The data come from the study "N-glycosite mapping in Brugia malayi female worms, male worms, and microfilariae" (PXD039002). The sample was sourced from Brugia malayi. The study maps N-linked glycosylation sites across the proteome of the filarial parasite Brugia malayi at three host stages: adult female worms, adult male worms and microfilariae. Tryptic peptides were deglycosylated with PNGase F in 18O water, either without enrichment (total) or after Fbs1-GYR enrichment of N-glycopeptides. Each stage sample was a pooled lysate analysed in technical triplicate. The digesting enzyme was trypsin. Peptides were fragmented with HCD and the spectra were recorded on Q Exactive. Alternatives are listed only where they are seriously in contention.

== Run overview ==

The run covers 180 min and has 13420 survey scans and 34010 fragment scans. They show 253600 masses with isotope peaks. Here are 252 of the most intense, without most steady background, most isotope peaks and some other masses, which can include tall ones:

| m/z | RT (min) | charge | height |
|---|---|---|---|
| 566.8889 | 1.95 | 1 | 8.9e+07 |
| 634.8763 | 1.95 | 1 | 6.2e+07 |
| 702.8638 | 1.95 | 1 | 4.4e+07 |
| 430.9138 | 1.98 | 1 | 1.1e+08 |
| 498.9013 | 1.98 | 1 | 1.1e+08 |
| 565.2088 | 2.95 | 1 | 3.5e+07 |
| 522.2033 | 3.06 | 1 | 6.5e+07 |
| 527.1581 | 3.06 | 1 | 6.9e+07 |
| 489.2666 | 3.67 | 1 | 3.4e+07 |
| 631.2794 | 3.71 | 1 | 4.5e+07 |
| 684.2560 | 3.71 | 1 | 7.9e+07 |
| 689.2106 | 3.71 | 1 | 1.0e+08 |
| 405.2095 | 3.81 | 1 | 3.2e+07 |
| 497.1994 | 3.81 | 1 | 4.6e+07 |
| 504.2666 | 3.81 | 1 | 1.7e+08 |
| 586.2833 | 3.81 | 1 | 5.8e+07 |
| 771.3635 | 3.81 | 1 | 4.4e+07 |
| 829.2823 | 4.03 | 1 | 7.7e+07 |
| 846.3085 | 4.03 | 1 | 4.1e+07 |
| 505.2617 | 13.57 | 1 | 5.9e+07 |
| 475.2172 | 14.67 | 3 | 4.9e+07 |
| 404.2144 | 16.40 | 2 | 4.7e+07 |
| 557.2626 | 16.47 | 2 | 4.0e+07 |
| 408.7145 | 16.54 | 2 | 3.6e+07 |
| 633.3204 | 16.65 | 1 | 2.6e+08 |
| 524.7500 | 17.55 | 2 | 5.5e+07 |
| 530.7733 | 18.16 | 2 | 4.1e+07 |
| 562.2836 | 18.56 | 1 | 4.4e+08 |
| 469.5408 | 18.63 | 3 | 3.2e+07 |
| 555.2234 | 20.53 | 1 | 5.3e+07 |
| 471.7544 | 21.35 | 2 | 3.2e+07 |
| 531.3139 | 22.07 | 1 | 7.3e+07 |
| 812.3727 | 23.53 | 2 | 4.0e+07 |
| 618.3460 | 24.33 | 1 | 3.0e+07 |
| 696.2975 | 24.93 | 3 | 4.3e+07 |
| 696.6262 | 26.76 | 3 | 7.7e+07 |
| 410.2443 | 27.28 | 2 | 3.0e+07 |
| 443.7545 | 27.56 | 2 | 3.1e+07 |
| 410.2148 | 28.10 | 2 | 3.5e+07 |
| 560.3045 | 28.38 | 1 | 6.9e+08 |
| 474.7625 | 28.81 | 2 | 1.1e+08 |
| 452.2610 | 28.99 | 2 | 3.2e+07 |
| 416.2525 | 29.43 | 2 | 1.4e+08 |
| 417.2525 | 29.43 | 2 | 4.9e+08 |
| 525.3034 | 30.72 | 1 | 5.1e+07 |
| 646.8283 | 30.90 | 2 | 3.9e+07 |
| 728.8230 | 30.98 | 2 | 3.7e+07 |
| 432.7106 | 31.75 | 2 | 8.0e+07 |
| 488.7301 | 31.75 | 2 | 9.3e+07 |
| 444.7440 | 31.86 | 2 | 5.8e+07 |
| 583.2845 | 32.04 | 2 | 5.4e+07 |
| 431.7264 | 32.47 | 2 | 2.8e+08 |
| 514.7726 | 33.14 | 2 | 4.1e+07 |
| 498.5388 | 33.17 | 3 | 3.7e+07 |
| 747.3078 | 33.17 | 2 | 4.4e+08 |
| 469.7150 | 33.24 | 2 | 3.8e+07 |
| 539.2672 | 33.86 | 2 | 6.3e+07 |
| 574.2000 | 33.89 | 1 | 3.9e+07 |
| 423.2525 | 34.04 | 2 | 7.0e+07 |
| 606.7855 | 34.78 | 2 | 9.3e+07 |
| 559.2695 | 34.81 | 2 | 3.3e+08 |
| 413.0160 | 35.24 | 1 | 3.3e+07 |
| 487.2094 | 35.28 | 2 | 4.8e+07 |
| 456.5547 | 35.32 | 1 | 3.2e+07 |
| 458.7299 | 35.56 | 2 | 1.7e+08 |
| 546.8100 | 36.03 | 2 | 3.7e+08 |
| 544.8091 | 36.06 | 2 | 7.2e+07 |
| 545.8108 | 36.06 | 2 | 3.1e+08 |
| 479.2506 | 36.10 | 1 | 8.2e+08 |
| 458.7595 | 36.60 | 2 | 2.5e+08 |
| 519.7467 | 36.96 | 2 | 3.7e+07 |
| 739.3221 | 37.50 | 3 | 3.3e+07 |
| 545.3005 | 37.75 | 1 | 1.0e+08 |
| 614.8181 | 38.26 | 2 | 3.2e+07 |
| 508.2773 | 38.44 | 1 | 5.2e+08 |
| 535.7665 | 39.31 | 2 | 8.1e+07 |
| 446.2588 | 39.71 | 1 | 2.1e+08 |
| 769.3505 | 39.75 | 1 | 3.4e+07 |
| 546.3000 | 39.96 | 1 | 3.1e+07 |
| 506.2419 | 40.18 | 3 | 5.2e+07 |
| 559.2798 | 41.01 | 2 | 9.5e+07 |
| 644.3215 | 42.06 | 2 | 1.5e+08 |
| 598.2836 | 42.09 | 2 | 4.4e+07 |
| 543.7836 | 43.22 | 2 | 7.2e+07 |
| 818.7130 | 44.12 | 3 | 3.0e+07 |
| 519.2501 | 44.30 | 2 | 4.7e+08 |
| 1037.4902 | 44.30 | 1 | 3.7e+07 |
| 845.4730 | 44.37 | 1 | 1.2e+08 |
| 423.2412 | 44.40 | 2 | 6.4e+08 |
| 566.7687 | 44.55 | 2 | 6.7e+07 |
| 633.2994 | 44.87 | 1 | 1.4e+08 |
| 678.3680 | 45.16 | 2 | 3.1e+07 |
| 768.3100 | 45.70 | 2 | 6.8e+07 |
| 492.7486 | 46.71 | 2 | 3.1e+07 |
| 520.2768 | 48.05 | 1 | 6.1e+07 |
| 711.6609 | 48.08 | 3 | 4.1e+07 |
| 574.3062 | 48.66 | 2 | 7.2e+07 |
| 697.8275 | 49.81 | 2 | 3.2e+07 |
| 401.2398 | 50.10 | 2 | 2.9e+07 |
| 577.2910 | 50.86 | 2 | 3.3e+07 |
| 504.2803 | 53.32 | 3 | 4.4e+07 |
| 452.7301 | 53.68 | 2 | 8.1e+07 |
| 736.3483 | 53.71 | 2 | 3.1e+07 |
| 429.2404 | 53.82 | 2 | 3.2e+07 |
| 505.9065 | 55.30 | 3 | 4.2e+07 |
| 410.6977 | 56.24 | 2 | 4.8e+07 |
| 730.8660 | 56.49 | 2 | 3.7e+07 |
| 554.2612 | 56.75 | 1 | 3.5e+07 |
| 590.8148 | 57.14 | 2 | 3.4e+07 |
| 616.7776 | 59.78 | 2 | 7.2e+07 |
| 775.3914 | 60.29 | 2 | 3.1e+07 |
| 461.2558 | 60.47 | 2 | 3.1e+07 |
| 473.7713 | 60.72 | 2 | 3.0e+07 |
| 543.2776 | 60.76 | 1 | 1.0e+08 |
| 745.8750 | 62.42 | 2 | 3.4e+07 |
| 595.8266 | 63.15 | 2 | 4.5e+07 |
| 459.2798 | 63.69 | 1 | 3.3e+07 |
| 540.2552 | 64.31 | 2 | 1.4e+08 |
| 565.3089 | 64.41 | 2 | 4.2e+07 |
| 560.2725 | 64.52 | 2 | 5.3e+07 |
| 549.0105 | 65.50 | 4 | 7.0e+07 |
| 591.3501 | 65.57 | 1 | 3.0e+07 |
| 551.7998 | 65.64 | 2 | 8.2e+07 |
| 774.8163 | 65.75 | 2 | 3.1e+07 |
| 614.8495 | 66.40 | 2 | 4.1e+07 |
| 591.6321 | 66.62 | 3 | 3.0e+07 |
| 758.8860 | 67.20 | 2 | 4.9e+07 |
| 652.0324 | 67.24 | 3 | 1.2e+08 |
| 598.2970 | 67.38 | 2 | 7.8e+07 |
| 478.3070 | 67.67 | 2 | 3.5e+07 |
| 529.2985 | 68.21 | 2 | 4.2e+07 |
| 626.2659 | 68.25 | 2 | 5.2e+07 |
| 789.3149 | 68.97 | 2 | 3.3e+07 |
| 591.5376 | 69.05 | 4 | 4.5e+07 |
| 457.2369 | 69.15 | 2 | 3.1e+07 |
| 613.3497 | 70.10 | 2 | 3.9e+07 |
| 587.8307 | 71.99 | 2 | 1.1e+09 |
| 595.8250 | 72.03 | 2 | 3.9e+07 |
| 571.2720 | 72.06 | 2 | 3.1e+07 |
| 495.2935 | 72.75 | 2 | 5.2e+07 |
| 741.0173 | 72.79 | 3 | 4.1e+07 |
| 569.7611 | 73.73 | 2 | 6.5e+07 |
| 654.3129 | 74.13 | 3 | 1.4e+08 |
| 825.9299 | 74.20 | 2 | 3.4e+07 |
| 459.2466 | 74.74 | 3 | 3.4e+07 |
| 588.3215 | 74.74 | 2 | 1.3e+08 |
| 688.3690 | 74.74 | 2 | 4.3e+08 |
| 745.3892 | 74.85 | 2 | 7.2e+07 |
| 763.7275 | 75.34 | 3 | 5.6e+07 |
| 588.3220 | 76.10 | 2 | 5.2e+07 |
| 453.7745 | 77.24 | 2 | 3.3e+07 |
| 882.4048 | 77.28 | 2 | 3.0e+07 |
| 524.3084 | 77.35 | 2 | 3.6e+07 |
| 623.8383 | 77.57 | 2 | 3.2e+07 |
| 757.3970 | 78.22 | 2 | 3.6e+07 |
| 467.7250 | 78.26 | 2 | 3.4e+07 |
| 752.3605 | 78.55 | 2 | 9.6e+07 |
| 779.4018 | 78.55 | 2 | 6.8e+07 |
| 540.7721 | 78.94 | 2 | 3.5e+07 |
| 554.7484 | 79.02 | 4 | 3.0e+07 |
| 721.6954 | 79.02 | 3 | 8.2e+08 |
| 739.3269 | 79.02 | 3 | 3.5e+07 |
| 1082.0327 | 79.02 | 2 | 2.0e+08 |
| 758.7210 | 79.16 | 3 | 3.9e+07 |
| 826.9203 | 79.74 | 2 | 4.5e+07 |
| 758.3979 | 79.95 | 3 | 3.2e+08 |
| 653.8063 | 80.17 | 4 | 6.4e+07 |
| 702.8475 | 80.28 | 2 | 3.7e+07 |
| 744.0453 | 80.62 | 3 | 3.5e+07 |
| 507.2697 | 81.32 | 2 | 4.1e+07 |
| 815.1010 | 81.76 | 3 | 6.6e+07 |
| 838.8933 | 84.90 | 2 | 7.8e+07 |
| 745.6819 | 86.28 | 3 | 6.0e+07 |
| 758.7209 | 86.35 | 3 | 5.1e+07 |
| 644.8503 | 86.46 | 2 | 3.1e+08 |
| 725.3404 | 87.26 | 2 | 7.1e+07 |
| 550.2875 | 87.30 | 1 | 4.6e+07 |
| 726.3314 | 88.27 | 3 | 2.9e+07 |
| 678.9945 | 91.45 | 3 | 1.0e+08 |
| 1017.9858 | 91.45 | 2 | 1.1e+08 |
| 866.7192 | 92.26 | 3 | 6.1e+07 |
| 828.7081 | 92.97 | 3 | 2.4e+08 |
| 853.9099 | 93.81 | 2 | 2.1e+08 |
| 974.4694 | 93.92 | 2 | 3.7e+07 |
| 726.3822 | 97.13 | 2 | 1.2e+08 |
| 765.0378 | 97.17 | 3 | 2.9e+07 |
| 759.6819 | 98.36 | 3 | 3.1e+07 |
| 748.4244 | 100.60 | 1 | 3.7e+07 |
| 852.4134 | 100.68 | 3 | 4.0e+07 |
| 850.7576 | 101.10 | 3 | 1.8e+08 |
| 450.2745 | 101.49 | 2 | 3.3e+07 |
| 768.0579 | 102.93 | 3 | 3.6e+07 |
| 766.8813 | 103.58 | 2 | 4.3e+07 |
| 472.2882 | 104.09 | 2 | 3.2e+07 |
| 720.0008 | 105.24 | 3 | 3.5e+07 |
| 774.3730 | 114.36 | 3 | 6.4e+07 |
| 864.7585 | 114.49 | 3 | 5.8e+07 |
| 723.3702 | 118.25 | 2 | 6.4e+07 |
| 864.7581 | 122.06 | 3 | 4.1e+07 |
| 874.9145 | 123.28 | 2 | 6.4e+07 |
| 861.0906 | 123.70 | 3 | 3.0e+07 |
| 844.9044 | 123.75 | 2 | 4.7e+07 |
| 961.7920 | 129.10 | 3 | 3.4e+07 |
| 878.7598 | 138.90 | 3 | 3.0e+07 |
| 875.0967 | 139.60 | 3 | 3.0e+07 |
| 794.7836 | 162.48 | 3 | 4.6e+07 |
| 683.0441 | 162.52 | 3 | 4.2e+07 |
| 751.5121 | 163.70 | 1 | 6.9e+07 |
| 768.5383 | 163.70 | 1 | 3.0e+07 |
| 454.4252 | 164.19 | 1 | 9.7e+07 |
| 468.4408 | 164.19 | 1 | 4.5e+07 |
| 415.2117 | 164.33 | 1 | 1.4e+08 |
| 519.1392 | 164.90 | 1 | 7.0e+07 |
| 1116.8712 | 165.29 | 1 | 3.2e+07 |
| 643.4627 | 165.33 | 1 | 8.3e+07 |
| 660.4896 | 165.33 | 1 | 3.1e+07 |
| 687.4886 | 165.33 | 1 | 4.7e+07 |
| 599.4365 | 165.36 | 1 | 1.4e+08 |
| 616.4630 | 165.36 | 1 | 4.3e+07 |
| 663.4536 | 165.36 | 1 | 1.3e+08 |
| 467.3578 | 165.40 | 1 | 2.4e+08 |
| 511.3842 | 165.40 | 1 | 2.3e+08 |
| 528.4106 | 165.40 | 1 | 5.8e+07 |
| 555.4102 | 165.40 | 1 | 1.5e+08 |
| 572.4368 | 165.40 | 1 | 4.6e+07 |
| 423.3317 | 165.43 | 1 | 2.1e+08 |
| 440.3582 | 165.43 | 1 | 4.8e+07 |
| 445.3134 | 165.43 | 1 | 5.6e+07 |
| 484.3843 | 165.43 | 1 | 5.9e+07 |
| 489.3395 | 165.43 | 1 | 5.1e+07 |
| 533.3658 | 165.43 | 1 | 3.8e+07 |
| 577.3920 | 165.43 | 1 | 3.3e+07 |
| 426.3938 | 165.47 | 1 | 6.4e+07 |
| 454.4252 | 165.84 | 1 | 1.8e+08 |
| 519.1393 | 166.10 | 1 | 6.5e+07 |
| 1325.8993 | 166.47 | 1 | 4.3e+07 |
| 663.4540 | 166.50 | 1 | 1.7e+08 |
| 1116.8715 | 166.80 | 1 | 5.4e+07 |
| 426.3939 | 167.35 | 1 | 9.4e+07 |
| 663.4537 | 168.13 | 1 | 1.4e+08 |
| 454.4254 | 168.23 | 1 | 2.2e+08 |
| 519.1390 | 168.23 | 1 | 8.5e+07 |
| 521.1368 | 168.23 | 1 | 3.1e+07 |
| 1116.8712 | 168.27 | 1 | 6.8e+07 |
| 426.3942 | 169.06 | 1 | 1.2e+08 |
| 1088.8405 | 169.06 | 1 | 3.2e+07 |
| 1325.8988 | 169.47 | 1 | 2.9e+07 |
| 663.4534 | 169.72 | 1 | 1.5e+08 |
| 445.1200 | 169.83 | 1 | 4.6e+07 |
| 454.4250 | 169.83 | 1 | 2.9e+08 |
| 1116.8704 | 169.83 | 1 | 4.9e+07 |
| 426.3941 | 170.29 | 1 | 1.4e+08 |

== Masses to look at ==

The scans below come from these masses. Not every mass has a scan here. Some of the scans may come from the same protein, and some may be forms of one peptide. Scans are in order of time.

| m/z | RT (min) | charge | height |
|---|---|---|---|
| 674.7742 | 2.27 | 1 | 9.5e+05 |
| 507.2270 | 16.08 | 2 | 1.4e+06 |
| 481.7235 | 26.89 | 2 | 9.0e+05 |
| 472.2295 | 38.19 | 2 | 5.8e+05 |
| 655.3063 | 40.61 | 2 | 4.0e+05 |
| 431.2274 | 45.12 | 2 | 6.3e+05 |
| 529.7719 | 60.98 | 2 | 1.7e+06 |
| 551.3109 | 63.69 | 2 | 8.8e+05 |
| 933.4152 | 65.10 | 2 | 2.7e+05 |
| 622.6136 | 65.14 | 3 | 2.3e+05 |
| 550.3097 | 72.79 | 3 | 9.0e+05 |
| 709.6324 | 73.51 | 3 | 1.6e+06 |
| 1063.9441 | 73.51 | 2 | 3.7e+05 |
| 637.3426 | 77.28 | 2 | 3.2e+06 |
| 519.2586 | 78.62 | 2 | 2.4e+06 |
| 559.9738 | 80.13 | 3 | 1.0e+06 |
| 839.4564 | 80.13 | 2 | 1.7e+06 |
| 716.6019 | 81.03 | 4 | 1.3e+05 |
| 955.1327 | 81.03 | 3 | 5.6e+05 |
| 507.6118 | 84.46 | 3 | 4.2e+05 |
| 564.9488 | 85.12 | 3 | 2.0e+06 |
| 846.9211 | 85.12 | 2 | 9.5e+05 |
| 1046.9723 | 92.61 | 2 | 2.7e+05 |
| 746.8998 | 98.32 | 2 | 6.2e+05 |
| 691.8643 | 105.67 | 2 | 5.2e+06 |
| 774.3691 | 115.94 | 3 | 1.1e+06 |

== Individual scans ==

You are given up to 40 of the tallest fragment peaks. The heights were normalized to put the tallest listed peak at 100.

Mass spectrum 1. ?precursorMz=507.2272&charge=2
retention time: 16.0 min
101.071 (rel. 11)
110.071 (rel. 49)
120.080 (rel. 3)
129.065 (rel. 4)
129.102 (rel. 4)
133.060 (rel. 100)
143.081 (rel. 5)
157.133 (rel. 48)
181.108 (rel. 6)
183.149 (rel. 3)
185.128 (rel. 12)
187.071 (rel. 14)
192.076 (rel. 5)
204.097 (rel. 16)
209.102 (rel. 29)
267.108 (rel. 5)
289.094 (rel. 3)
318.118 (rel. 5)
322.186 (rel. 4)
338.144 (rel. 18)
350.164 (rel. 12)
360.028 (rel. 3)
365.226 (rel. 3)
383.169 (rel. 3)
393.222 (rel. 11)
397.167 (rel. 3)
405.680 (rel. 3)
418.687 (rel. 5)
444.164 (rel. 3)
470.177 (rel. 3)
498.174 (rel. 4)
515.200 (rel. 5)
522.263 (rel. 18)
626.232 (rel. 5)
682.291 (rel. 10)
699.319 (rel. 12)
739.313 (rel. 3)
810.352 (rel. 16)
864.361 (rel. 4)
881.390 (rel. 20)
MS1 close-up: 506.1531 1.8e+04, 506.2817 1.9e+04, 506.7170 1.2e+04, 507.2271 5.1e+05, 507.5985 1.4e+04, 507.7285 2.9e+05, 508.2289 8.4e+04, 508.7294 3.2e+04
Peptide: AIAHEC[Carbamidomethyl]QAN
Conf.: firm
Other contenders: none in contention
Source protein: vesicle-fusing ATPase (Bm1994, A0A0J9XXY9)
Labelled peaks:
- 133.060: y1
- 204.097: y2
- 185.128: b2
- 393.222: b4
- 522.263: b5
- 682.291: b6
- 810.352: b7
- 405.680: b7 2+
- 881.390: b8
- 187.071: y2-NH3
- 397.167: b7-NH3 2+
- 864.361: b8-NH3
- 157.133: a2
- 365.226: a4
- 181.108: internal AH-CO
- 209.102: internal AH
- 267.108: internal HE
- 289.094: internal C[Carbamidomethyl]Q
- 322.186: internal IAH
- 338.144: internal AHE
- 498.174: internal AHEC[Carbamidomethyl]
- 101.071: Q immonium
- 110.071: H immonium

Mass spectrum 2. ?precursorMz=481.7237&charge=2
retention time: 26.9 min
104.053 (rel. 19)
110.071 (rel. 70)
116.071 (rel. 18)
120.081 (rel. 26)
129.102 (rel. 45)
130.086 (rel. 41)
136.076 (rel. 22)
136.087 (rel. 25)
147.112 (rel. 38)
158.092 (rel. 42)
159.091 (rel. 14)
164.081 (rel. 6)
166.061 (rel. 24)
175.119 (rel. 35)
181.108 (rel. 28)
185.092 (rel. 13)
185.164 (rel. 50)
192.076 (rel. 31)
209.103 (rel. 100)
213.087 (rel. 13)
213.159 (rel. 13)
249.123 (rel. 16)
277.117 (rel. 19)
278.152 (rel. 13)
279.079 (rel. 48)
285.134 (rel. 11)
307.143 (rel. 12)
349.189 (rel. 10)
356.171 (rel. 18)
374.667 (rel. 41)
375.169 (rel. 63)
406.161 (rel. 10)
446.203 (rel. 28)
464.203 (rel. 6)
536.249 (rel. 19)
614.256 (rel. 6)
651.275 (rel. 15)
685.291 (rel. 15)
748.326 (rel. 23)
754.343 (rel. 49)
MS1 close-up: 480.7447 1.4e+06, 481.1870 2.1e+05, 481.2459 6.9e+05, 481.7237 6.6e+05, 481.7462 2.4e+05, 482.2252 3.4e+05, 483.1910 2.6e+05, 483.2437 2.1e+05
Peptide: AHFEEAMK
Conf.: firm
Other contenders: none in contention
Source protein: vesicle-fusing ATPase (Bm1994, A0A0J9XXY9)
Labelled peaks:
- 147.112: y1
- 278.152: y2
- 349.189: y3
- 754.343: y6
- 446.203: y7 2+
- 209.103: b2
- 356.171: b3
- 614.256: b5
- 685.291: b6
- 129.102: y1-H2O
- 130.086: y1-NH3
- 181.108: a2
- 249.123: internal FE-CO
- 277.117: internal FE
- 285.134: internal HF
- 406.161: internal FEE
- 104.053: M immonium
- 110.071: H immonium
- 120.081: F immonium

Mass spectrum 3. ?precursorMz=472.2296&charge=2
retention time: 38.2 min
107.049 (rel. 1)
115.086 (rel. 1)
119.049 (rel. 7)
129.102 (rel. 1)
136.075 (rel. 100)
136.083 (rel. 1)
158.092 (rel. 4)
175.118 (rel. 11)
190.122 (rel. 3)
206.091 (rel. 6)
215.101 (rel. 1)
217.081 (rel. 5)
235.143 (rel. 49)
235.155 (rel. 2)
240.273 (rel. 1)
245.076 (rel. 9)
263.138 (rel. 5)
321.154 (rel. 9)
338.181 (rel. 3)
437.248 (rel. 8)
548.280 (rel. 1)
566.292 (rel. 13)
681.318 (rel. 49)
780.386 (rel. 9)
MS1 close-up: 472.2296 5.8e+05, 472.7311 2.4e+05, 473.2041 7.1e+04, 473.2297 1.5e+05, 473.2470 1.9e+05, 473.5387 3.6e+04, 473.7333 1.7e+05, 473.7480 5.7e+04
Peptide: YVDEVYR
Conf.: firm
Other contenders: none in contention
Source protein: choline-phosphate cytidylyltransferase (Bma-pcyt-1, A0A0J9XRQ8)
Labelled peaks:
- 175.118: y1
- 338.181: y2
- 437.248: y3
- 566.292: y4
- 681.318: y5
- 780.386: y6
- 263.138: b2
- 158.092: y1-NH3
- 321.154: y2-NH3
- 548.280: y4-H2O
- 235.143: a2
- 215.101: internal VD
- 217.081: internal DE-CO
- 245.076: internal DE
- 136.075: Y immonium

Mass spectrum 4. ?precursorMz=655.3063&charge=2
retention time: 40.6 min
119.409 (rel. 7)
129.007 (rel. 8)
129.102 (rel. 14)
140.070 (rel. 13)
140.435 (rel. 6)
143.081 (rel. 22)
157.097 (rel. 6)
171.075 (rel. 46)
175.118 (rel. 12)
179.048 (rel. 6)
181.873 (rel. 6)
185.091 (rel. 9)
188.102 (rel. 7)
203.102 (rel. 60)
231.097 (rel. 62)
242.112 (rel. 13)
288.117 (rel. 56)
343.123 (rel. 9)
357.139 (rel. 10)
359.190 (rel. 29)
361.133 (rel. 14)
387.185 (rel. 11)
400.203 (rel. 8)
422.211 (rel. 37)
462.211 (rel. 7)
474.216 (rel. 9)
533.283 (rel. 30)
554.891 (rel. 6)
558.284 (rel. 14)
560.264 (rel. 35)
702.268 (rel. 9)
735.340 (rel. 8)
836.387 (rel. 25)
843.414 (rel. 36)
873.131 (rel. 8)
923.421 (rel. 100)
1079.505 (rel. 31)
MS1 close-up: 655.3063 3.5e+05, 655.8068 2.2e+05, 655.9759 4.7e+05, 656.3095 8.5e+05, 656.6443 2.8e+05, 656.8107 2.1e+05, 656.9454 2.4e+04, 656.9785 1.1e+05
Peptide: TEGVSTSDVVC[Carbamidomethyl]R
Conf.: firm
Other contenders: none in contention
Source protein: choline-phosphate cytidylyltransferase (Bma-pcyt-1, A0A0J9XRQ8)
Labelled peaks:
- 175.118: y1
- 533.283: y4
- 735.340: y6
- 836.387: y7
- 923.421: y8
- 462.211: y8 2+
- 1079.505: y10
- 231.097: b2
- 288.117: b3
- 387.185: b4
- 474.216: b5
- 203.102: a2
- 359.190: a4
- 129.102: internal GV-CO
- 157.097: internal GV

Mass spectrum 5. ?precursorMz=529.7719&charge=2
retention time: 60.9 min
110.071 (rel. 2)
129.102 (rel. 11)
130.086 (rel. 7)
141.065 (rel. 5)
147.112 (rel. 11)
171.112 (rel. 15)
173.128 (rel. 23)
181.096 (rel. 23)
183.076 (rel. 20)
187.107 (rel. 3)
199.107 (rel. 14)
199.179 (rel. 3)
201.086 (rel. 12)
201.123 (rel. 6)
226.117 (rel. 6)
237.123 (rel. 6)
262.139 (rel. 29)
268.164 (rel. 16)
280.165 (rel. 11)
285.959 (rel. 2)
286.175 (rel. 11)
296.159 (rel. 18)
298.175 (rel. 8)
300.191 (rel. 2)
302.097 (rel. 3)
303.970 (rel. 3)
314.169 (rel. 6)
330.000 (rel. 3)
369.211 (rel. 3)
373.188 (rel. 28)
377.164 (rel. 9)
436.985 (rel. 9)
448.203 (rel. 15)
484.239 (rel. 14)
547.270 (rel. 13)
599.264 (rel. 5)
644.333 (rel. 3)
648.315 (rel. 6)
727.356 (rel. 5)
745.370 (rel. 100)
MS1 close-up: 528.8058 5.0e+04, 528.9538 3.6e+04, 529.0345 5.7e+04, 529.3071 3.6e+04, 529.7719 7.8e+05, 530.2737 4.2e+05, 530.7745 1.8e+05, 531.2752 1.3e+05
Peptide: [Acetyl]-ASIPTVADDK
Conf.: firm
Other contenders: none in contention
Source protein: vesicle-fusing ATPase (Bm1994, A0A0J9XXY9)
Labelled peaks:
- 147.112: y1
- 262.139: y2
- 377.164: y3
- 448.203: y4
- 547.270: y5
- 648.315: y6
- 745.370: y7
- 373.188: y7 2+
- 201.086: b2
- 314.169: b3
- 129.102: y1-H2O
- 130.086: y1-NH3
- 727.356: y7-H2O
- 183.076: b2-H2O
- 296.159: b3-H2O
- 286.175: a3
- 171.112: internal VA
- 173.128: internal SI-CO
- 181.096: internal PT-H2O
- 199.107: internal PT
- 201.123: internal SI
- 280.165: internal SIP-H2O
- 298.175: internal SIP
- 302.097: internal ADD
- 369.211: internal PTVA
- 484.239: internal PTVAD
- 599.264: internal PTVADD

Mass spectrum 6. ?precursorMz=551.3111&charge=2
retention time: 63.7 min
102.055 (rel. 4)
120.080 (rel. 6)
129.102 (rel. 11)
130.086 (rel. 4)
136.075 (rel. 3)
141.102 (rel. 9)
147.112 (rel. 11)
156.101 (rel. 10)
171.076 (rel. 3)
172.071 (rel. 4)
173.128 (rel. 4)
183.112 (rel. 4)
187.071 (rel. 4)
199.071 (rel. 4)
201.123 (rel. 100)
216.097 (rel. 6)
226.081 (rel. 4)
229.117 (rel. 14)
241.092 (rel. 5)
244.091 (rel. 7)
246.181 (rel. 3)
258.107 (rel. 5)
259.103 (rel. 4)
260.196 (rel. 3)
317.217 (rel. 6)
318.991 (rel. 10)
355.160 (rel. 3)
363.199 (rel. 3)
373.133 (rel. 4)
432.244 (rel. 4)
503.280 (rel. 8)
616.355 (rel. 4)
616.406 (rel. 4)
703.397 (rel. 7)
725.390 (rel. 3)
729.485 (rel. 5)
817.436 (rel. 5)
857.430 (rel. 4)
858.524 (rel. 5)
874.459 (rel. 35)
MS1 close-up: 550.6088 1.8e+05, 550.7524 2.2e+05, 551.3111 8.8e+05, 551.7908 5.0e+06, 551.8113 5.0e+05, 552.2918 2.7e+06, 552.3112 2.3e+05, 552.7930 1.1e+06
Peptide: NEELATAILK
Conf.: good
Other contenders: none in contention
Source protein: vesicle-fusing ATPase (Bm1994, A0A0J9XXY9)
Labelled peaks:
- 147.112: y1
- 260.196: y2
- 729.485: y7
- 858.524: y8
- 244.091: b2
- 373.133: b3
- 129.102: y1-H2O
- 130.086: y1-NH3
- 226.081: b2-H2O
- 216.097: a2
- 102.055: E immonium

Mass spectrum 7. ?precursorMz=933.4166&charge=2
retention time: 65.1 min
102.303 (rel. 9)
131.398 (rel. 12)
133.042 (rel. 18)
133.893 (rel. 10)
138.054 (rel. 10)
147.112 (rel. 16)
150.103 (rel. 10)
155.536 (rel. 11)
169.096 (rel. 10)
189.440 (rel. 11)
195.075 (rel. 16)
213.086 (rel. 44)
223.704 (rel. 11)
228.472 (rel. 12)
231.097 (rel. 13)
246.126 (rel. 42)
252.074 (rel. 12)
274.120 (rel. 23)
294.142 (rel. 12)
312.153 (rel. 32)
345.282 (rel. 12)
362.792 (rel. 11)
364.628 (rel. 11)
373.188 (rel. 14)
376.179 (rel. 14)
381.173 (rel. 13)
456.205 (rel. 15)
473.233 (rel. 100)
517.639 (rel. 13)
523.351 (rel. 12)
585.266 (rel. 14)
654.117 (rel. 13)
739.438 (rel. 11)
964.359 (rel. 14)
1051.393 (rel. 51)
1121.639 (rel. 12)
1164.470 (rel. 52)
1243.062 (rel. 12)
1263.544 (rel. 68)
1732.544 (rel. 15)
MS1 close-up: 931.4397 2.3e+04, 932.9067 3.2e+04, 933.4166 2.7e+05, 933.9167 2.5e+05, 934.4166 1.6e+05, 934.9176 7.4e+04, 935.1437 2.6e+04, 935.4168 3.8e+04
Peptide: ETVC[Carbamidomethyl]IVLSDDTC[Carbamidomethyl]PNDK
Conf.: firm
Other contenders: none in contention
Source protein: vesicle-fusing ATPase (Bm1994, A0A0J9XXY9)
Labelled peaks:
- 147.112: y1
- 376.179: y3
- 473.233: y4
- 964.359: y8
- 1051.393: y9
- 1164.470: y10
- 1263.544: y11
- 231.097: b2
- 456.205: y4-NH3
- 213.086: b2-H2O
- 312.153: b3-H2O
- 585.266: b5-H2O
- 246.126: internal C[Carbamidomethyl]I-CO
- 274.120: internal C[Carbamidomethyl]I
- 373.188: internal VC[Carbamidomethyl]I
- 133.042: C(cam) immonium

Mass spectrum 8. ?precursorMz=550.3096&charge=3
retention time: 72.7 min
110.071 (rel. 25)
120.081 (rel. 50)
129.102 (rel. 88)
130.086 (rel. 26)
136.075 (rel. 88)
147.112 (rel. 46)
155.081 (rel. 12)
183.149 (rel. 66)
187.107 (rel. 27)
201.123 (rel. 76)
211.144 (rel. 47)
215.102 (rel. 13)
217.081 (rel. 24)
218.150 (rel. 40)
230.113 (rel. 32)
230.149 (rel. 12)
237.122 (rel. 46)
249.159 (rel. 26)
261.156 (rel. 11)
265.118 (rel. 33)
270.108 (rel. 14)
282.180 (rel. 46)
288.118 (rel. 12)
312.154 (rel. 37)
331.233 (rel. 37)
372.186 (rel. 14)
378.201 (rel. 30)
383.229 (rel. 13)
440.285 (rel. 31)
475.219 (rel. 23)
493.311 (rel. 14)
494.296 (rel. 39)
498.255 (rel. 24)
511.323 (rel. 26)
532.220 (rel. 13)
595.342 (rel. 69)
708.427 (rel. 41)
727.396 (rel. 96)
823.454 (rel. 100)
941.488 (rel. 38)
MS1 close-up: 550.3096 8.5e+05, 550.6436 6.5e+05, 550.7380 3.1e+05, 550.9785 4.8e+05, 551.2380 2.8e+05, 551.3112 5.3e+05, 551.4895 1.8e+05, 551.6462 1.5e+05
Peptide: KTPIATDVDLTYLAK
Conf.: firm
Other contenders: none in contention
Source protein: vesicle-fusing ATPase (Bm1994, A0A0J9XXY9)
Labelled peaks:
- 147.112: y1
- 218.150: y2
- 331.233: y3
- 494.296: y4
- 595.342: y5
- 708.427: y6
- 823.454: y7
- 230.149: b2
- 440.285: b4
- 511.323: b5
- 727.396: b7
- 941.488: b9
- 129.102: y1-H2O
- 130.086: y1-NH3
- 201.123: y2-NH3
- 493.311: b5-H2O
- 183.149: internal PI-CO
- 187.107: internal DV-CO
- 211.144: internal PI
- 215.102: internal DV
- 217.081: internal TD
- 237.122: internal TY-CO
- 265.118: internal TY
- 270.108: internal ATD-H2O
- 282.180: internal PIA
- 288.118: internal ATD
- 378.201: internal LTY
- 383.229: internal TPIA
- 498.255: internal PIATD
- 136.075: Y immonium

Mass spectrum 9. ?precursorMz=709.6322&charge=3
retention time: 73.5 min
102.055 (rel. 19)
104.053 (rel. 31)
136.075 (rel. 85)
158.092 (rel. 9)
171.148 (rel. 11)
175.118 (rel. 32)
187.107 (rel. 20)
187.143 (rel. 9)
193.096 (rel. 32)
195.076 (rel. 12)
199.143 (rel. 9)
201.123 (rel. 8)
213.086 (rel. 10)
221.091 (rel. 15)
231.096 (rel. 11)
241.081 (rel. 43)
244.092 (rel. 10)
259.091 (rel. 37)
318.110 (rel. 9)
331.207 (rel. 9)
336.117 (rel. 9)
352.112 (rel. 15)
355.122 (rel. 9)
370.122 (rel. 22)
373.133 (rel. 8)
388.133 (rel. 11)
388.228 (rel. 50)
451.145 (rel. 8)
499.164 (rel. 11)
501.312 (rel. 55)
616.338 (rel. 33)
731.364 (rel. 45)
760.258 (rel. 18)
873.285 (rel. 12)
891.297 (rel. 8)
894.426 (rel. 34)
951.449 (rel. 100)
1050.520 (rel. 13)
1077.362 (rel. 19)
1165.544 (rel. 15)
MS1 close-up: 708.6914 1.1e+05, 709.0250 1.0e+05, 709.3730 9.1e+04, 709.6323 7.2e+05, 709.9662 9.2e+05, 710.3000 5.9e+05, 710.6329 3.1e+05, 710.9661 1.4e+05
Peptide: EEEEENMADVGYDDIGGVR
Conf.: firm
Other contenders: none in contention
Source protein: vesicle-fusing ATPase (Bm1994, A0A0J9XXY9)
Labelled peaks:
- 175.118: y1
- 331.207: y3
- 388.228: y4
- 501.312: y5
- 616.338: y6
- 731.364: y7
- 894.426: y8
- 951.449: y9
- 1050.520: y10
- 1165.544: y11
- 259.091: b2
- 388.133: b3
- 760.258: b6
- 891.297: b7
- 1077.362: b9
- 158.092: y1-NH3
- 241.081: b2-H2O
- 370.122: b3-H2O
- 499.164: b4-H2O
- 873.285: b7-H2O
- 102.055: a1
- 231.096: a2
- 193.096: internal GY-CO
- 221.091: internal GY
- 244.092: internal EN
- 318.110: internal MAD
- 336.117: internal GYD
- 355.122: internal EEN-H2O
- 373.133: internal EEN
- 451.145: internal GYDD
- 104.053: M immonium
- 136.075: Y immonium

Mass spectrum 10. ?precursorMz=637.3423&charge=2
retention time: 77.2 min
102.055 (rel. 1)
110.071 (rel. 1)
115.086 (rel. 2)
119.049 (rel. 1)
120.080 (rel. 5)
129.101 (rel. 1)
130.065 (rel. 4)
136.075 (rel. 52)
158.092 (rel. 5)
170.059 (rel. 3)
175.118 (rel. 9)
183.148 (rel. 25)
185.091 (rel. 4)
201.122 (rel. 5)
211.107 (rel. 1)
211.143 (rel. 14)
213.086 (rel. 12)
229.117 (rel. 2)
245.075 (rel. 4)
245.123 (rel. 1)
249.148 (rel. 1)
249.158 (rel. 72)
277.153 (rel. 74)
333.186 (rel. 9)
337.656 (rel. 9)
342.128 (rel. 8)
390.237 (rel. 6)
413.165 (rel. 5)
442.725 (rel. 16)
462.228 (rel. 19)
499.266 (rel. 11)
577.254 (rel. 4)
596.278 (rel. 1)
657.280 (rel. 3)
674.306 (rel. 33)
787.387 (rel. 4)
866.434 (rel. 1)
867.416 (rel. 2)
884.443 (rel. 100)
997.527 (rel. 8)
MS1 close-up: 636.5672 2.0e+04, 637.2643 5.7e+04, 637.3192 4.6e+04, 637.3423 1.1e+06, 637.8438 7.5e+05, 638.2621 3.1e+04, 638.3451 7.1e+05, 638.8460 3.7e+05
Peptide: IYIPLPDEASR
Conf.: firm
Other contenders: none in contention
Source protein: vesicle-fusing ATPase (Bm1994, A0A0J9XXY9)
Labelled peaks:
- 175.118: y1
- 333.186: y3
- 462.228: y4
- 577.254: y5
- 674.306: y6
- 337.656: y6 2+
- 787.387: y7
- 884.443: y8
- 442.725: y8 2+
- 997.527: y9
- 499.266: y9 2+
- 277.153: b2
- 390.237: b3
- 158.092: y1-NH3
- 245.123: y2-NH3
- 657.280: y6-NH3
- 866.434: y8-H2O
- 867.416: y8-NH3
- 249.158: a2
- 183.148: internal IP-CO
- 185.091: internal PD-CO
- 211.143: internal IP
- 213.086: internal PD
- 245.075: internal DE
- 342.128: internal PDE
- 413.165: internal PDEA
- 102.055: E immonium
- 136.075: Y immonium

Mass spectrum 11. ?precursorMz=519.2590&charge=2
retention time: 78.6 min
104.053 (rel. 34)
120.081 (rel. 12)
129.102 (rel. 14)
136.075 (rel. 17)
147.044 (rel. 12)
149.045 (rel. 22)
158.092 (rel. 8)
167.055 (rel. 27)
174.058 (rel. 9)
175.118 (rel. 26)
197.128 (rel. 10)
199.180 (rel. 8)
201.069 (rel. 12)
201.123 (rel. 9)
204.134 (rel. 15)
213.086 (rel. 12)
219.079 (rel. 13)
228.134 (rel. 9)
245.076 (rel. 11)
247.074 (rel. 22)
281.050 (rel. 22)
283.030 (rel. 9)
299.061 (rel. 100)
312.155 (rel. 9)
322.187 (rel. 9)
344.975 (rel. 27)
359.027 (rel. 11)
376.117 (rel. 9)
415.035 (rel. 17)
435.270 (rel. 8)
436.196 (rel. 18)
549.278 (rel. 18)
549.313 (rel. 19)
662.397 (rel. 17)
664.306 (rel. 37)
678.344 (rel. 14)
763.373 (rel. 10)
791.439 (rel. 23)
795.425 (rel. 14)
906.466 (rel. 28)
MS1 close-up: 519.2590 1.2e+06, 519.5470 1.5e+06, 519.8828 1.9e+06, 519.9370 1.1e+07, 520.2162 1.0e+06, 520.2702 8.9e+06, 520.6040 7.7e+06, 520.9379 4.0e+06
Peptide: MDELNLFR
Conf.: firm
Other contenders: none in contention
Source protein: vesicle-fusing ATPase (Bm1994, A0A0J9XXY9)
Labelled peaks:
- 175.118: y1
- 322.187: y2
- 435.270: y3
- 549.313: y4
- 662.397: y5
- 791.439: y6
- 906.466: y7
- 247.074: b2
- 376.117: b3
- 158.092: y1-NH3
- 219.079: a2
- 104.053: M immonium
- 120.081: F immonium
Likely interfering peptide: VPTPDVSVVDLTC[Carbamidomethyl]R (3+, m/z 519.94): b2 197.128, y3 436.196, y4 549.278, y5 664.306, y6 763.373, b8 795.425

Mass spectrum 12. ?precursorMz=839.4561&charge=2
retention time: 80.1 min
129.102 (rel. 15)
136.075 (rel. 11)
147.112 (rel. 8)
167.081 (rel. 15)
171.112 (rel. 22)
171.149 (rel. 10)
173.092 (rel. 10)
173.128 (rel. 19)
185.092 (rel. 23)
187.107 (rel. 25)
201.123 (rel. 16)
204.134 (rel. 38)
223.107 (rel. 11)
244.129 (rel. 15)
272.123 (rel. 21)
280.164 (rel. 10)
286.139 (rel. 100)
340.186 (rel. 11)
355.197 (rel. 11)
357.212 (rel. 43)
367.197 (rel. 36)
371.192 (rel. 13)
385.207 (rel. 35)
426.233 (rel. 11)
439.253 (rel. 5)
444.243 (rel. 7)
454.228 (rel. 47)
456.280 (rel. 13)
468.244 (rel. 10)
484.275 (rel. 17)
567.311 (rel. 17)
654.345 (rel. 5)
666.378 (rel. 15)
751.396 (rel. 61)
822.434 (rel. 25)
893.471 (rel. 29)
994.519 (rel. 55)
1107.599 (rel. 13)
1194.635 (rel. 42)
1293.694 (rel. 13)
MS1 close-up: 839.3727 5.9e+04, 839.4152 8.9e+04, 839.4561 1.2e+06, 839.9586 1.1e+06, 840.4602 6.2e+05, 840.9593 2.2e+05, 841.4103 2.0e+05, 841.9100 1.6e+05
Peptide: LGDVVSITAAPSISYGK
Conf.: firm
Other contenders: none in contention
Source protein: vesicle-fusing ATPase (Bm1994, A0A0J9XXY9)
Labelled peaks:
- 147.112: y1
- 204.134: y2
- 367.197: y3
- 454.228: y4
- 567.311: y5
- 654.345: y6
- 751.396: y7
- 822.434: y8
- 893.471: y9
- 994.519: y10
- 1107.599: y11
- 1194.635: y12
- 1293.694: y13
- 171.112: b2
- 286.139: b3
- 385.207: b4
- 484.275: b5
- 129.102: y1-H2O
- 187.107: y2-NH3
- 666.378: b7-H2O
- 357.212: a4
- 456.280: a5
- 167.081: internal PS-H2O
- 173.092: internal TA
- 173.128: internal SI-CO
- 185.092: internal PS
- 201.123: internal SI
- 244.129: internal TAA
- 272.123: internal GDV
- 371.192: internal GDVV
- 136.075: Y immonium

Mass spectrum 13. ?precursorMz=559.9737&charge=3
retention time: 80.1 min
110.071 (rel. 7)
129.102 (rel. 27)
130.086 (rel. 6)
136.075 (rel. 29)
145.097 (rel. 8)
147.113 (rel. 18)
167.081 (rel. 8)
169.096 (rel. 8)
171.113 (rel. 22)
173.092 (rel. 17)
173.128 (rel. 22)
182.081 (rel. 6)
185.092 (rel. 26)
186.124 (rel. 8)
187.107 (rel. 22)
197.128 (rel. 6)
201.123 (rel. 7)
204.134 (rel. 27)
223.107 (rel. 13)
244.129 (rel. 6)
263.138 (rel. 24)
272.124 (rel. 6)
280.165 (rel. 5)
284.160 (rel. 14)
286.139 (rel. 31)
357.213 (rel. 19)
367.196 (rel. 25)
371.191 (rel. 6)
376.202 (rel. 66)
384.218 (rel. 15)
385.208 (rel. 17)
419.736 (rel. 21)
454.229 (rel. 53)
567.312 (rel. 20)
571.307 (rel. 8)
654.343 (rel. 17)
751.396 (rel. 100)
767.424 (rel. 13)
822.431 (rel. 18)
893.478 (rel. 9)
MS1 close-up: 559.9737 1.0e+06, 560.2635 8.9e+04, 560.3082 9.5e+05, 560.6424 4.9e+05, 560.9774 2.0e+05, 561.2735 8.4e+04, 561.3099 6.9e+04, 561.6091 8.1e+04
Same neutral mass as scan 12, in a different charge state and at about the same time. The peaks in common include scan 12's y2, y3, y4, y5, y6, y7, y8 and y9.
Peptide: LGDVVSITAAPSISYGK
Conf.: firm
Other contenders: none in contention
Source protein: vesicle-fusing ATPase (Bm1994, A0A0J9XXY9)
Labelled peaks:
- 147.113: y1
- 204.134: y2
- 367.196: y3
- 454.229: y4
- 567.312: y5
- 284.160: y5 2+
- 654.343: y6
- 751.396: y7
- 376.202: y7 2+
- 822.431: y8
- 893.478: y9
- 171.113: b2
- 286.139: b3
- 385.208: b4
- 571.307: b6
- 129.102: y1-H2O
- 130.086: y1-NH3
- 186.124: y2-H2O
- 187.107: y2-NH3
- 767.424: b8-H2O
- 357.213: a4
- 145.097: internal TA-CO
- 167.081: internal PS-H2O
- 169.096: internal AP
- 173.092: internal TA
- 173.128: internal SI-CO
- 185.092: internal PS
- 201.123: internal SI
- 244.129: internal TAA
- 272.124: internal GDV
- 371.191: internal GDVV
- 136.075: Y immonium

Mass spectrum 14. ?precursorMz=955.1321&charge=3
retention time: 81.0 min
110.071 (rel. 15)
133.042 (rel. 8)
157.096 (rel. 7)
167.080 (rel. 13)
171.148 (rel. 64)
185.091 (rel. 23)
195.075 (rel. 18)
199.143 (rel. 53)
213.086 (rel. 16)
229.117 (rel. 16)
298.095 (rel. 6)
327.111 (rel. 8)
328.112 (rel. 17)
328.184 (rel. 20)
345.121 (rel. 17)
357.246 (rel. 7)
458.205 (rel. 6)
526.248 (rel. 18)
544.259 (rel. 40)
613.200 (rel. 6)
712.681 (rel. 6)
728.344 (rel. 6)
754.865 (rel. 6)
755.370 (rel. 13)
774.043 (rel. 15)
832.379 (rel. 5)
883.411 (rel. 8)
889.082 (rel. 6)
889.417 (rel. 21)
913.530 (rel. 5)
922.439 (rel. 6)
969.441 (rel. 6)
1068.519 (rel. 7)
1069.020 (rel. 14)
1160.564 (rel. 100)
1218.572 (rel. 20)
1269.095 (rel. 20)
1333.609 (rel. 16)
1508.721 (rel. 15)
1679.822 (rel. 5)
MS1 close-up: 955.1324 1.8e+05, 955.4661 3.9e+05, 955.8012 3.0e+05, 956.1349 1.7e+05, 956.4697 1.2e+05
Peptide: VVETDPSPSC[Carbamidomethyl]IVAPDTIIHC[Carbamidomethyl]EGEPIK
Conf.: good
Other contenders: none in contention
Source protein: vesicle-fusing ATPase (Bm1994, A0A0J9XXY9)
Labelled peaks:
- 357.246: y3
- 832.379: y7
- 969.441: y8
- 1508.721: y13
- 754.865: y13 2+
- 1068.519: y19 2+
- 1160.564: y21 2+
- 889.082: y24 3+
- 199.143: b2
- 328.184: b3
- 544.259: b5
- 728.344: b7
- 526.248: b5-H2O
- 171.148: a2
- 157.096: internal PS-CO
- 167.080: internal PS-H2O
- 185.091: internal PS
- 213.086: internal DP
- 229.117: internal VE
- 298.095: internal HC[Carbamidomethyl]
- 327.111: internal PSC[Carbamidomethyl]-H2O
- 345.121: internal PSC[Carbamidomethyl]
- 458.205: internal PSC[Carbamidomethyl]I
- 110.071: H immonium
- 133.042: C(cam) immonium
- 1069.020: y19 2+ isotope

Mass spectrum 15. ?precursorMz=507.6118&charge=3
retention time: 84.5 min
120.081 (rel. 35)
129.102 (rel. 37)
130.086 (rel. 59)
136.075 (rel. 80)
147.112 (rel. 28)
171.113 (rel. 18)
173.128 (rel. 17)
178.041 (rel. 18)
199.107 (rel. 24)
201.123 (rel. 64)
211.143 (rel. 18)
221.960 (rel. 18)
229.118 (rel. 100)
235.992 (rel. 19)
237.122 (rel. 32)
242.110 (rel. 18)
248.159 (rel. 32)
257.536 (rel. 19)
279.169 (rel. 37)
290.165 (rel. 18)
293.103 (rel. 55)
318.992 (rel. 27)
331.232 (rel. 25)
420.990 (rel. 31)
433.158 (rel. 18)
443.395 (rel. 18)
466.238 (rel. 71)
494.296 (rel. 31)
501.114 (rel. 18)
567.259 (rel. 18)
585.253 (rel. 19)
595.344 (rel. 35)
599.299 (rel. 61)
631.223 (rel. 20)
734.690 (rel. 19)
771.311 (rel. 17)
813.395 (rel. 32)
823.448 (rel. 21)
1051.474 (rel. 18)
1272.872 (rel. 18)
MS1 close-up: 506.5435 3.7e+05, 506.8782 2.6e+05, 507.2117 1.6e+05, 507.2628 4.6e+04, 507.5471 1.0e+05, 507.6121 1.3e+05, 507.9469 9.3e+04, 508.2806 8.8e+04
Against scan 8, the neutral mass is about 128.09 Da lighter. Recurring here: that scan's y1, y3, y4, y5 and y7. Moved by the same mass: that scan's b7 to 599.299 (b6 here), b9 to 813.395 (b8 here).
Peptide: TPIATDVDLTYLAK
Conf.: firm
Other contenders: none in contention
Source protein: vesicle-fusing ATPase (Bm1994, A0A0J9XXY9)
Labelled peaks:
- 147.112: y1
- 331.232: y3
- 494.296: y4
- 595.344: y5
- 823.448: y7
- 199.107: b2
- 599.299: b6
- 813.395: b8
- 129.102: y1-H2O
- 130.086: y1-NH3
- 201.123: y2-NH3
- 171.113: a2
- 136.075: Y immonium

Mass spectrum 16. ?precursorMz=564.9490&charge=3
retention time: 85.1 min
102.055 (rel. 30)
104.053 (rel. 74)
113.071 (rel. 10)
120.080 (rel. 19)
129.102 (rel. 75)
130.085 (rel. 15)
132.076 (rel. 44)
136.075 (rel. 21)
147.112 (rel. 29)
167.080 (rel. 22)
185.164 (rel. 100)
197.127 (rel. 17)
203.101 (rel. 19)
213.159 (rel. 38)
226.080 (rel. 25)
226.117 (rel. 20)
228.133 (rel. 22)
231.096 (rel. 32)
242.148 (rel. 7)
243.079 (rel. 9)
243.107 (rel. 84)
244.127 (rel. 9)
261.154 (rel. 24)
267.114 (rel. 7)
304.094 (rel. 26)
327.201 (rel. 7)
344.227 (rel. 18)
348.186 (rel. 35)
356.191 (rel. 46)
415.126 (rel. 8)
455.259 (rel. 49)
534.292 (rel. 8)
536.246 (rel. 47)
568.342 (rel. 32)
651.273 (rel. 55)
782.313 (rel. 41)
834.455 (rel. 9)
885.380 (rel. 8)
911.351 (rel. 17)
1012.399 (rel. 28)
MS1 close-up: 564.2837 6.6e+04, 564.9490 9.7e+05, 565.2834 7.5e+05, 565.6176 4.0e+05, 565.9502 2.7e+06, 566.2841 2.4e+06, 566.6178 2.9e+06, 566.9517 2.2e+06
Peptide: VINQILTEMDGMSNK
Conf.: firm
Other contenders: none in contention
Source protein: vesicle-fusing ATPase (Bm1994, A0A0J9XXY9)
Labelled peaks:
- 147.112: y1
- 261.154: y2
- 348.186: y3
- 536.246: y5
- 651.273: y6
- 782.313: y7
- 911.351: y8
- 1012.399: y9
- 213.159: b2
- 327.201: b3
- 455.259: b4
- 568.342: b5
- 129.102: y1-H2O
- 130.085: y1-NH3
- 244.127: y2-NH3
- 185.164: a2
- 203.101: internal TE-CO
- 228.133: internal IN
- 231.096: internal TE
- 242.148: internal QI
- 243.107: internal NQ
- 304.094: internal MDG
- 356.191: internal INQ
- 102.055: E immonium
- 104.053: M immonium

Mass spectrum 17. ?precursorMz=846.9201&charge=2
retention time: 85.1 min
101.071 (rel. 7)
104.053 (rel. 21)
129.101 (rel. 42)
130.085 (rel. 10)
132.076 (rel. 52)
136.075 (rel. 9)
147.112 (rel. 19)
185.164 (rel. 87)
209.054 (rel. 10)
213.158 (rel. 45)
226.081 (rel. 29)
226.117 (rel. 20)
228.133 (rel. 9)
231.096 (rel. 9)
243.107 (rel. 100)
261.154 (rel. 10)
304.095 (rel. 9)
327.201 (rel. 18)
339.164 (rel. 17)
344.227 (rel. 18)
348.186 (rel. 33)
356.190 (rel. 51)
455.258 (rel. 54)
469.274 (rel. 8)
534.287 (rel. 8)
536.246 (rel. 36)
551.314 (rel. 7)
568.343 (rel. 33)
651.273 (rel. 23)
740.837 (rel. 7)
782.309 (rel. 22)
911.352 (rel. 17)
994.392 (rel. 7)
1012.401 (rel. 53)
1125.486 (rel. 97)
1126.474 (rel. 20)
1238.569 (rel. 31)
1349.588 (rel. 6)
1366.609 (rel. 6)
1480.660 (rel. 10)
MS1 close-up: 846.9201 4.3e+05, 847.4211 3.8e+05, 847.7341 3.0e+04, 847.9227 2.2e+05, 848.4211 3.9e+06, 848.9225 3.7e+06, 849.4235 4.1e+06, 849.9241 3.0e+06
The same neutral mass as scan 16, in a different charge state and at about the same time. Recurring here: scan 16's y1, y2, y3, y5, y6, y7, y8 and y9.
Peptide: VINQILTEMDGMSNK
Conf.: firm
Other contenders: none in contention
Source protein: vesicle-fusing ATPase (Bm1994, A0A0J9XXY9)
Labelled peaks:
- 147.112: y1
- 261.154: y2
- 348.186: y3
- 536.246: y5
- 651.273: y6
- 782.309: y7
- 911.352: y8
- 1012.401: y9
- 1125.486: y10
- 1238.569: y11
- 1480.660: y13
- 740.837: y13 2+
- 213.158: b2
- 327.201: b3
- 455.258: b4
- 568.343: b5
- 129.101: y1-H2O
- 130.085: y1-NH3
- 994.392: y9-H2O
- 1349.588: y12-NH3
- 551.314: b5-NH3
- 185.164: a2
- 228.133: internal IN
- 231.096: internal TE
- 243.107: internal NQ
- 304.095: internal MDG
- 356.190: internal INQ
- 469.274: internal INQI
- 101.071: Q immonium
- 104.053: M immonium

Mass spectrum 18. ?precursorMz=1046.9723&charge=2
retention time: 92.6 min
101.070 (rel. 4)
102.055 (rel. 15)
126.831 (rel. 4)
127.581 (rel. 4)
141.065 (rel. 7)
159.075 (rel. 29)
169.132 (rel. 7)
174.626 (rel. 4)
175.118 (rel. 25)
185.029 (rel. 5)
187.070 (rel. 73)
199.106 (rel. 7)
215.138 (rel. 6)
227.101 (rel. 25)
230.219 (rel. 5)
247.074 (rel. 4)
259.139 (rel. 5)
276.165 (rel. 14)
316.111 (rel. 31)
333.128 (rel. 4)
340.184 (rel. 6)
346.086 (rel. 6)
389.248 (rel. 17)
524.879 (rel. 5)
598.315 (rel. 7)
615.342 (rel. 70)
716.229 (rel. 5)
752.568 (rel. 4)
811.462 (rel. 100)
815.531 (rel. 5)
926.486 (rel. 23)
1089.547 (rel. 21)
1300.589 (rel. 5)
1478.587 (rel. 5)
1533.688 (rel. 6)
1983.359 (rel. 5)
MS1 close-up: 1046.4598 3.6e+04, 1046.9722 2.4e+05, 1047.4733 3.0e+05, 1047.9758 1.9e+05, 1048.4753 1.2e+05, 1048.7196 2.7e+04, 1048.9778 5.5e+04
Peptide: GEELMDDDVYDPVPEITR
Conf.: firm
Other contenders: none in contention
Source protein: vesicle-fusing ATPase (Bm1994, A0A0J9XXY9)
Labelled peaks:
- 175.118: y1
- 276.165: y2
- 389.248: y3
- 615.342: y5
- 811.462: y7
- 926.486: y8
- 1089.547: y9
- 1533.688: y13
- 187.070: b2
- 316.111: b3
- 1478.587: b13
- 259.139: y2-NH3
- 598.315: y5-NH3
- 159.075: a2
- 199.106: internal PE-CO
- 215.138: internal IT
- 227.101: internal PE
- 247.074: internal MD
- 340.184: internal PEI
- 346.086: internal DDD
- 102.055: E immonium

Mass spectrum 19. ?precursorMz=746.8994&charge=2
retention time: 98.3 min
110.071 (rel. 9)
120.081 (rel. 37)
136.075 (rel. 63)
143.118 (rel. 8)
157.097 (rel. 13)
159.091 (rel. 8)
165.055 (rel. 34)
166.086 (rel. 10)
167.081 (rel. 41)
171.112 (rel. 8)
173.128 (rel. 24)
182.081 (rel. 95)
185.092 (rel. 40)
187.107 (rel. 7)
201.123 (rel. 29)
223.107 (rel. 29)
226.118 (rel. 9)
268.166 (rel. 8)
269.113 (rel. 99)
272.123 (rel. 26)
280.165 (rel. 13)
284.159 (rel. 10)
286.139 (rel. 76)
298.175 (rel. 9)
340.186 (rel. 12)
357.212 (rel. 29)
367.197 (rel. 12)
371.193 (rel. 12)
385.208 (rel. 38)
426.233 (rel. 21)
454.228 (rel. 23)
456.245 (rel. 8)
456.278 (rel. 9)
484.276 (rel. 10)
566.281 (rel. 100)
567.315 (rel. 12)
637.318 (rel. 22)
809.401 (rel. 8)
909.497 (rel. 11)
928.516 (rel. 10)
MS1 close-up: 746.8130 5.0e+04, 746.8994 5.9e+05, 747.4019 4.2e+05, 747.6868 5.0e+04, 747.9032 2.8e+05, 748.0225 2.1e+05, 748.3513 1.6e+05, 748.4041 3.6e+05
Relative to scan 12, the neutral mass is about 185.11 Da lighter. Recurring here: scan 12's b2, b3, b4 and b5. Moved by the same mass: scan 12's y3 to 182.081 (y1 here), y4 to 269.113 (y2 here), y7 to 566.281 (y5 here), y8 to 637.318 (y6 here), y10 to 809.401 (y8 here).
Peptide: LGDVVSITAAPSISY
Conf.: firm
Other contenders: none in contention
Source protein: vesicle-fusing ATPase (Bm1994, A0A0J9XXY9)
Labelled peaks:
- 182.081: y1
- 269.113: y2
- 566.281: y5
- 637.318: y6
- 809.401: y8
- 171.112: b2
- 286.139: b3
- 385.208: b4
- 484.276: b5
- 367.197: b4-H2O
- 909.497: b10-H2O
- 143.118: a2
- 357.212: a4
- 456.278: a5
- 157.097: internal PS-CO
- 167.081: internal PS-H2O
- 173.128: internal SI-CO
- 185.092: internal PS
- 187.107: internal VS
- 201.123: internal SI
- 272.123: internal GDV
- 280.165: internal PSI-H2O
- 298.175: internal PSI
- 371.193: internal GDVV
- 136.075: Y immonium

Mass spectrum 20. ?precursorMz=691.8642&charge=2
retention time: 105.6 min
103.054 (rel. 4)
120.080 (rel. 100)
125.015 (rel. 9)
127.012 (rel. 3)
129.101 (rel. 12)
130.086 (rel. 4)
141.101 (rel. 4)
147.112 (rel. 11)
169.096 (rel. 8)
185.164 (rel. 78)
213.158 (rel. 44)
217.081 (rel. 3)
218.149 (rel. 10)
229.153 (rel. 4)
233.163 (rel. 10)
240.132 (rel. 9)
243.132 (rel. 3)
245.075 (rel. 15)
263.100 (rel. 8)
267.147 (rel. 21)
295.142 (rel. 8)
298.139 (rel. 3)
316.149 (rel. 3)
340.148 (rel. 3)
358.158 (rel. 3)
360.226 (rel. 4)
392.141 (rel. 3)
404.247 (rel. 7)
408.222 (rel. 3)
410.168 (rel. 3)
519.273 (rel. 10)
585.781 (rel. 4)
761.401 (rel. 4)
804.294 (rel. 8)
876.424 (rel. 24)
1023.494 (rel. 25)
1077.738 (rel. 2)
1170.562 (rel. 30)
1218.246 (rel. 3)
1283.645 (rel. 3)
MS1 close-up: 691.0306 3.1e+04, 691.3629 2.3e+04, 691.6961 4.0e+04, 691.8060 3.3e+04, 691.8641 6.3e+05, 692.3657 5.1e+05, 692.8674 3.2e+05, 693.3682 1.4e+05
Peptide: VLFFDELDSVAK
Conf.: firm
Other contenders: none in contention
Source protein: vesicle-fusing ATPase (Bm1994, A0A0J9XXY9)
Labelled peaks:
- 147.112: y1
- 218.149: y2
- 404.247: y4
- 519.273: y5
- 761.401: y7
- 876.424: y8
- 1023.494: y9
- 1170.562: y10
- 585.781: y10 2+
- 1283.645: y11
- 213.158: b2
- 360.226: b3
- 129.101: y1-H2O
- 130.086: y1-NH3
- 185.164: a2
- 217.081: internal DE-CO
- 243.132: internal EL
- 245.075: internal DE
- 263.100: internal FD
- 267.147: internal FF-CO
- 295.142: internal FF
- 298.139: internal LDS-H2O
- 316.149: internal LDS
- 340.148: internal DEL-H2O
- 358.158: internal DEL
- 392.141: internal FDE
- 410.168: internal FFD
- 120.080: F immonium

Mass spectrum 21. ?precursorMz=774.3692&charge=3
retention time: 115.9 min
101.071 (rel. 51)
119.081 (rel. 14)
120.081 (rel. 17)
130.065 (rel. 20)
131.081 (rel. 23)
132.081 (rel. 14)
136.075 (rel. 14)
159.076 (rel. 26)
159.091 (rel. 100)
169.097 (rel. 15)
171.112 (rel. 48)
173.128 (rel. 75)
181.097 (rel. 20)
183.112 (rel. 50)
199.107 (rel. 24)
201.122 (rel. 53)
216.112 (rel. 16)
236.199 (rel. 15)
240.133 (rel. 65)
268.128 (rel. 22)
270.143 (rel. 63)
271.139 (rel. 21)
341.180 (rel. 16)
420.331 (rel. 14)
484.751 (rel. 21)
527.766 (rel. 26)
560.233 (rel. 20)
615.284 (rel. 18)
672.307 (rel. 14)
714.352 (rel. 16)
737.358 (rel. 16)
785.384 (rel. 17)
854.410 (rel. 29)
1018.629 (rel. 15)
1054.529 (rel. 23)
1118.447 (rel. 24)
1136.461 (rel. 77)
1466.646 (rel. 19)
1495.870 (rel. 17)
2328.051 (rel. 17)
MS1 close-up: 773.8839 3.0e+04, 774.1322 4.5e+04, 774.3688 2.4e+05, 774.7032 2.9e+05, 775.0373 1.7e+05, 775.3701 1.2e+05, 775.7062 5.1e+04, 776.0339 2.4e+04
Peptide: unassigned

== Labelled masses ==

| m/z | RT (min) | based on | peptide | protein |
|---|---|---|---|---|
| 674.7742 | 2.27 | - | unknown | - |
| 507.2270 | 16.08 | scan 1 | AIAHEC[Carbamidomethyl]QAN | vesicle-fusing ATPase (A0A0J9XXY9) |
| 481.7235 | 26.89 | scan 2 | AHFEEAMK | vesicle-fusing ATPase (A0A0J9XXY9) |
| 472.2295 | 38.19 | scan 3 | YVDEVYR | Bma-pcyt-1 |
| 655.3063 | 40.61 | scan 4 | TEGVSTSDVVC[Carbamidomethyl]R | Bma-pcyt-1 |
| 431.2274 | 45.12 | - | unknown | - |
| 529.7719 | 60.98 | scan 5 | [Acetyl]-ASIPTVADDK | vesicle-fusing ATPase (A0A0J9XXY9) |
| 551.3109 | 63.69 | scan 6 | NEELATAILK | vesicle-fusing ATPase (A0A0J9XXY9) |
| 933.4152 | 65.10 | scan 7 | ETVC[Carbamidomethyl]IVLSDDTC[Carbamidomethyl]PNDK | vesicle-fusing ATPase (A0A0J9XXY9) |
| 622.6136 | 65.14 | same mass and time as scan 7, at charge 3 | ETVC[Carbamidomethyl]IVLSDDTC[Carbamidomethyl]PNDK | vesicle-fusing ATPase (A0A0J9XXY9) |
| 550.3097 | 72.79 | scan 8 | KTPIATDVDLTYLAK | vesicle-fusing ATPase (A0A0J9XXY9) |
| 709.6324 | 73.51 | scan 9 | EEEEENMADVGYDDIGGVR | vesicle-fusing ATPase (A0A0J9XXY9) |
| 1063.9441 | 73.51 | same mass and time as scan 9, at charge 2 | EEEEENMADVGYDDIGGVR | vesicle-fusing ATPase (A0A0J9XXY9) |
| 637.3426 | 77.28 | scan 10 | IYIPLPDEASR | vesicle-fusing ATPase (A0A0J9XXY9) |
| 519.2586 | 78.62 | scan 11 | MDELNLFR | vesicle-fusing ATPase (A0A0J9XXY9) |
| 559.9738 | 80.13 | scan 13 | LGDVVSITAAPSISYGK | vesicle-fusing ATPase (A0A0J9XXY9) |
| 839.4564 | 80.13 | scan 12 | LGDVVSITAAPSISYGK | vesicle-fusing ATPase (A0A0J9XXY9) |
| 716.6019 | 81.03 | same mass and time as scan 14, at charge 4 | VVETDPSPSC[Carbamidomethyl]IVAPDTIIHC[Carbamidomethyl]EGEPIK | vesicle-fusing ATPase (A0A0J9XXY9) |
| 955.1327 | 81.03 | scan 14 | VVETDPSPSC[Carbamidomethyl]IVAPDTIIHC[Carbamidomethyl]EGEPIK | vesicle-fusing ATPase (A0A0J9XXY9) |
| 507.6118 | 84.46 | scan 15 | TPIATDVDLTYLAK | vesicle-fusing ATPase (A0A0J9XXY9) |
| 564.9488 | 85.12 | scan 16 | VINQILTEMDGMSNK | vesicle-fusing ATPase (A0A0J9XXY9) |
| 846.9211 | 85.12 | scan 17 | VINQILTEMDGMSNK | vesicle-fusing ATPase (A0A0J9XXY9) |
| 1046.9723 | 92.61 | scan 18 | GEELMDDDVYDPVPEITR | vesicle-fusing ATPase (A0A0J9XXY9) |
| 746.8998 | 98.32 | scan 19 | LGDVVSITAAPSISY | vesicle-fusing ATPase (A0A0J9XXY9) |
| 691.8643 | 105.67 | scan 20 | VLFFDELDSVAK | vesicle-fusing ATPase (A0A0J9XXY9) |
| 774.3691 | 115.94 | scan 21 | unknown | - |

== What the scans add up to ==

- Scans 1, 2, 5, 6, 7, 8, 9, 10, 11, 12, 13, 14, 15, 16, 17, 18, 19 and 20: 16 peptides of vesicle-fusing ATPase (Bm1994, A0A0J9XXY9). These scans cover residues 2-11, 15-24, 52-59, 72-87, 102-118, 171-196, 198-216, 536-544, 579-590, 606-620, 649-659, 669-683 and 726-751 of its 812 residues.
- Scans 3 and 4: 2 peptides of choline-phosphate cytidylyltransferase (Bma-pcyt-1, A0A0J9XRQ8). These scans cover residues 154-160 and 210-221 of its 347 residues.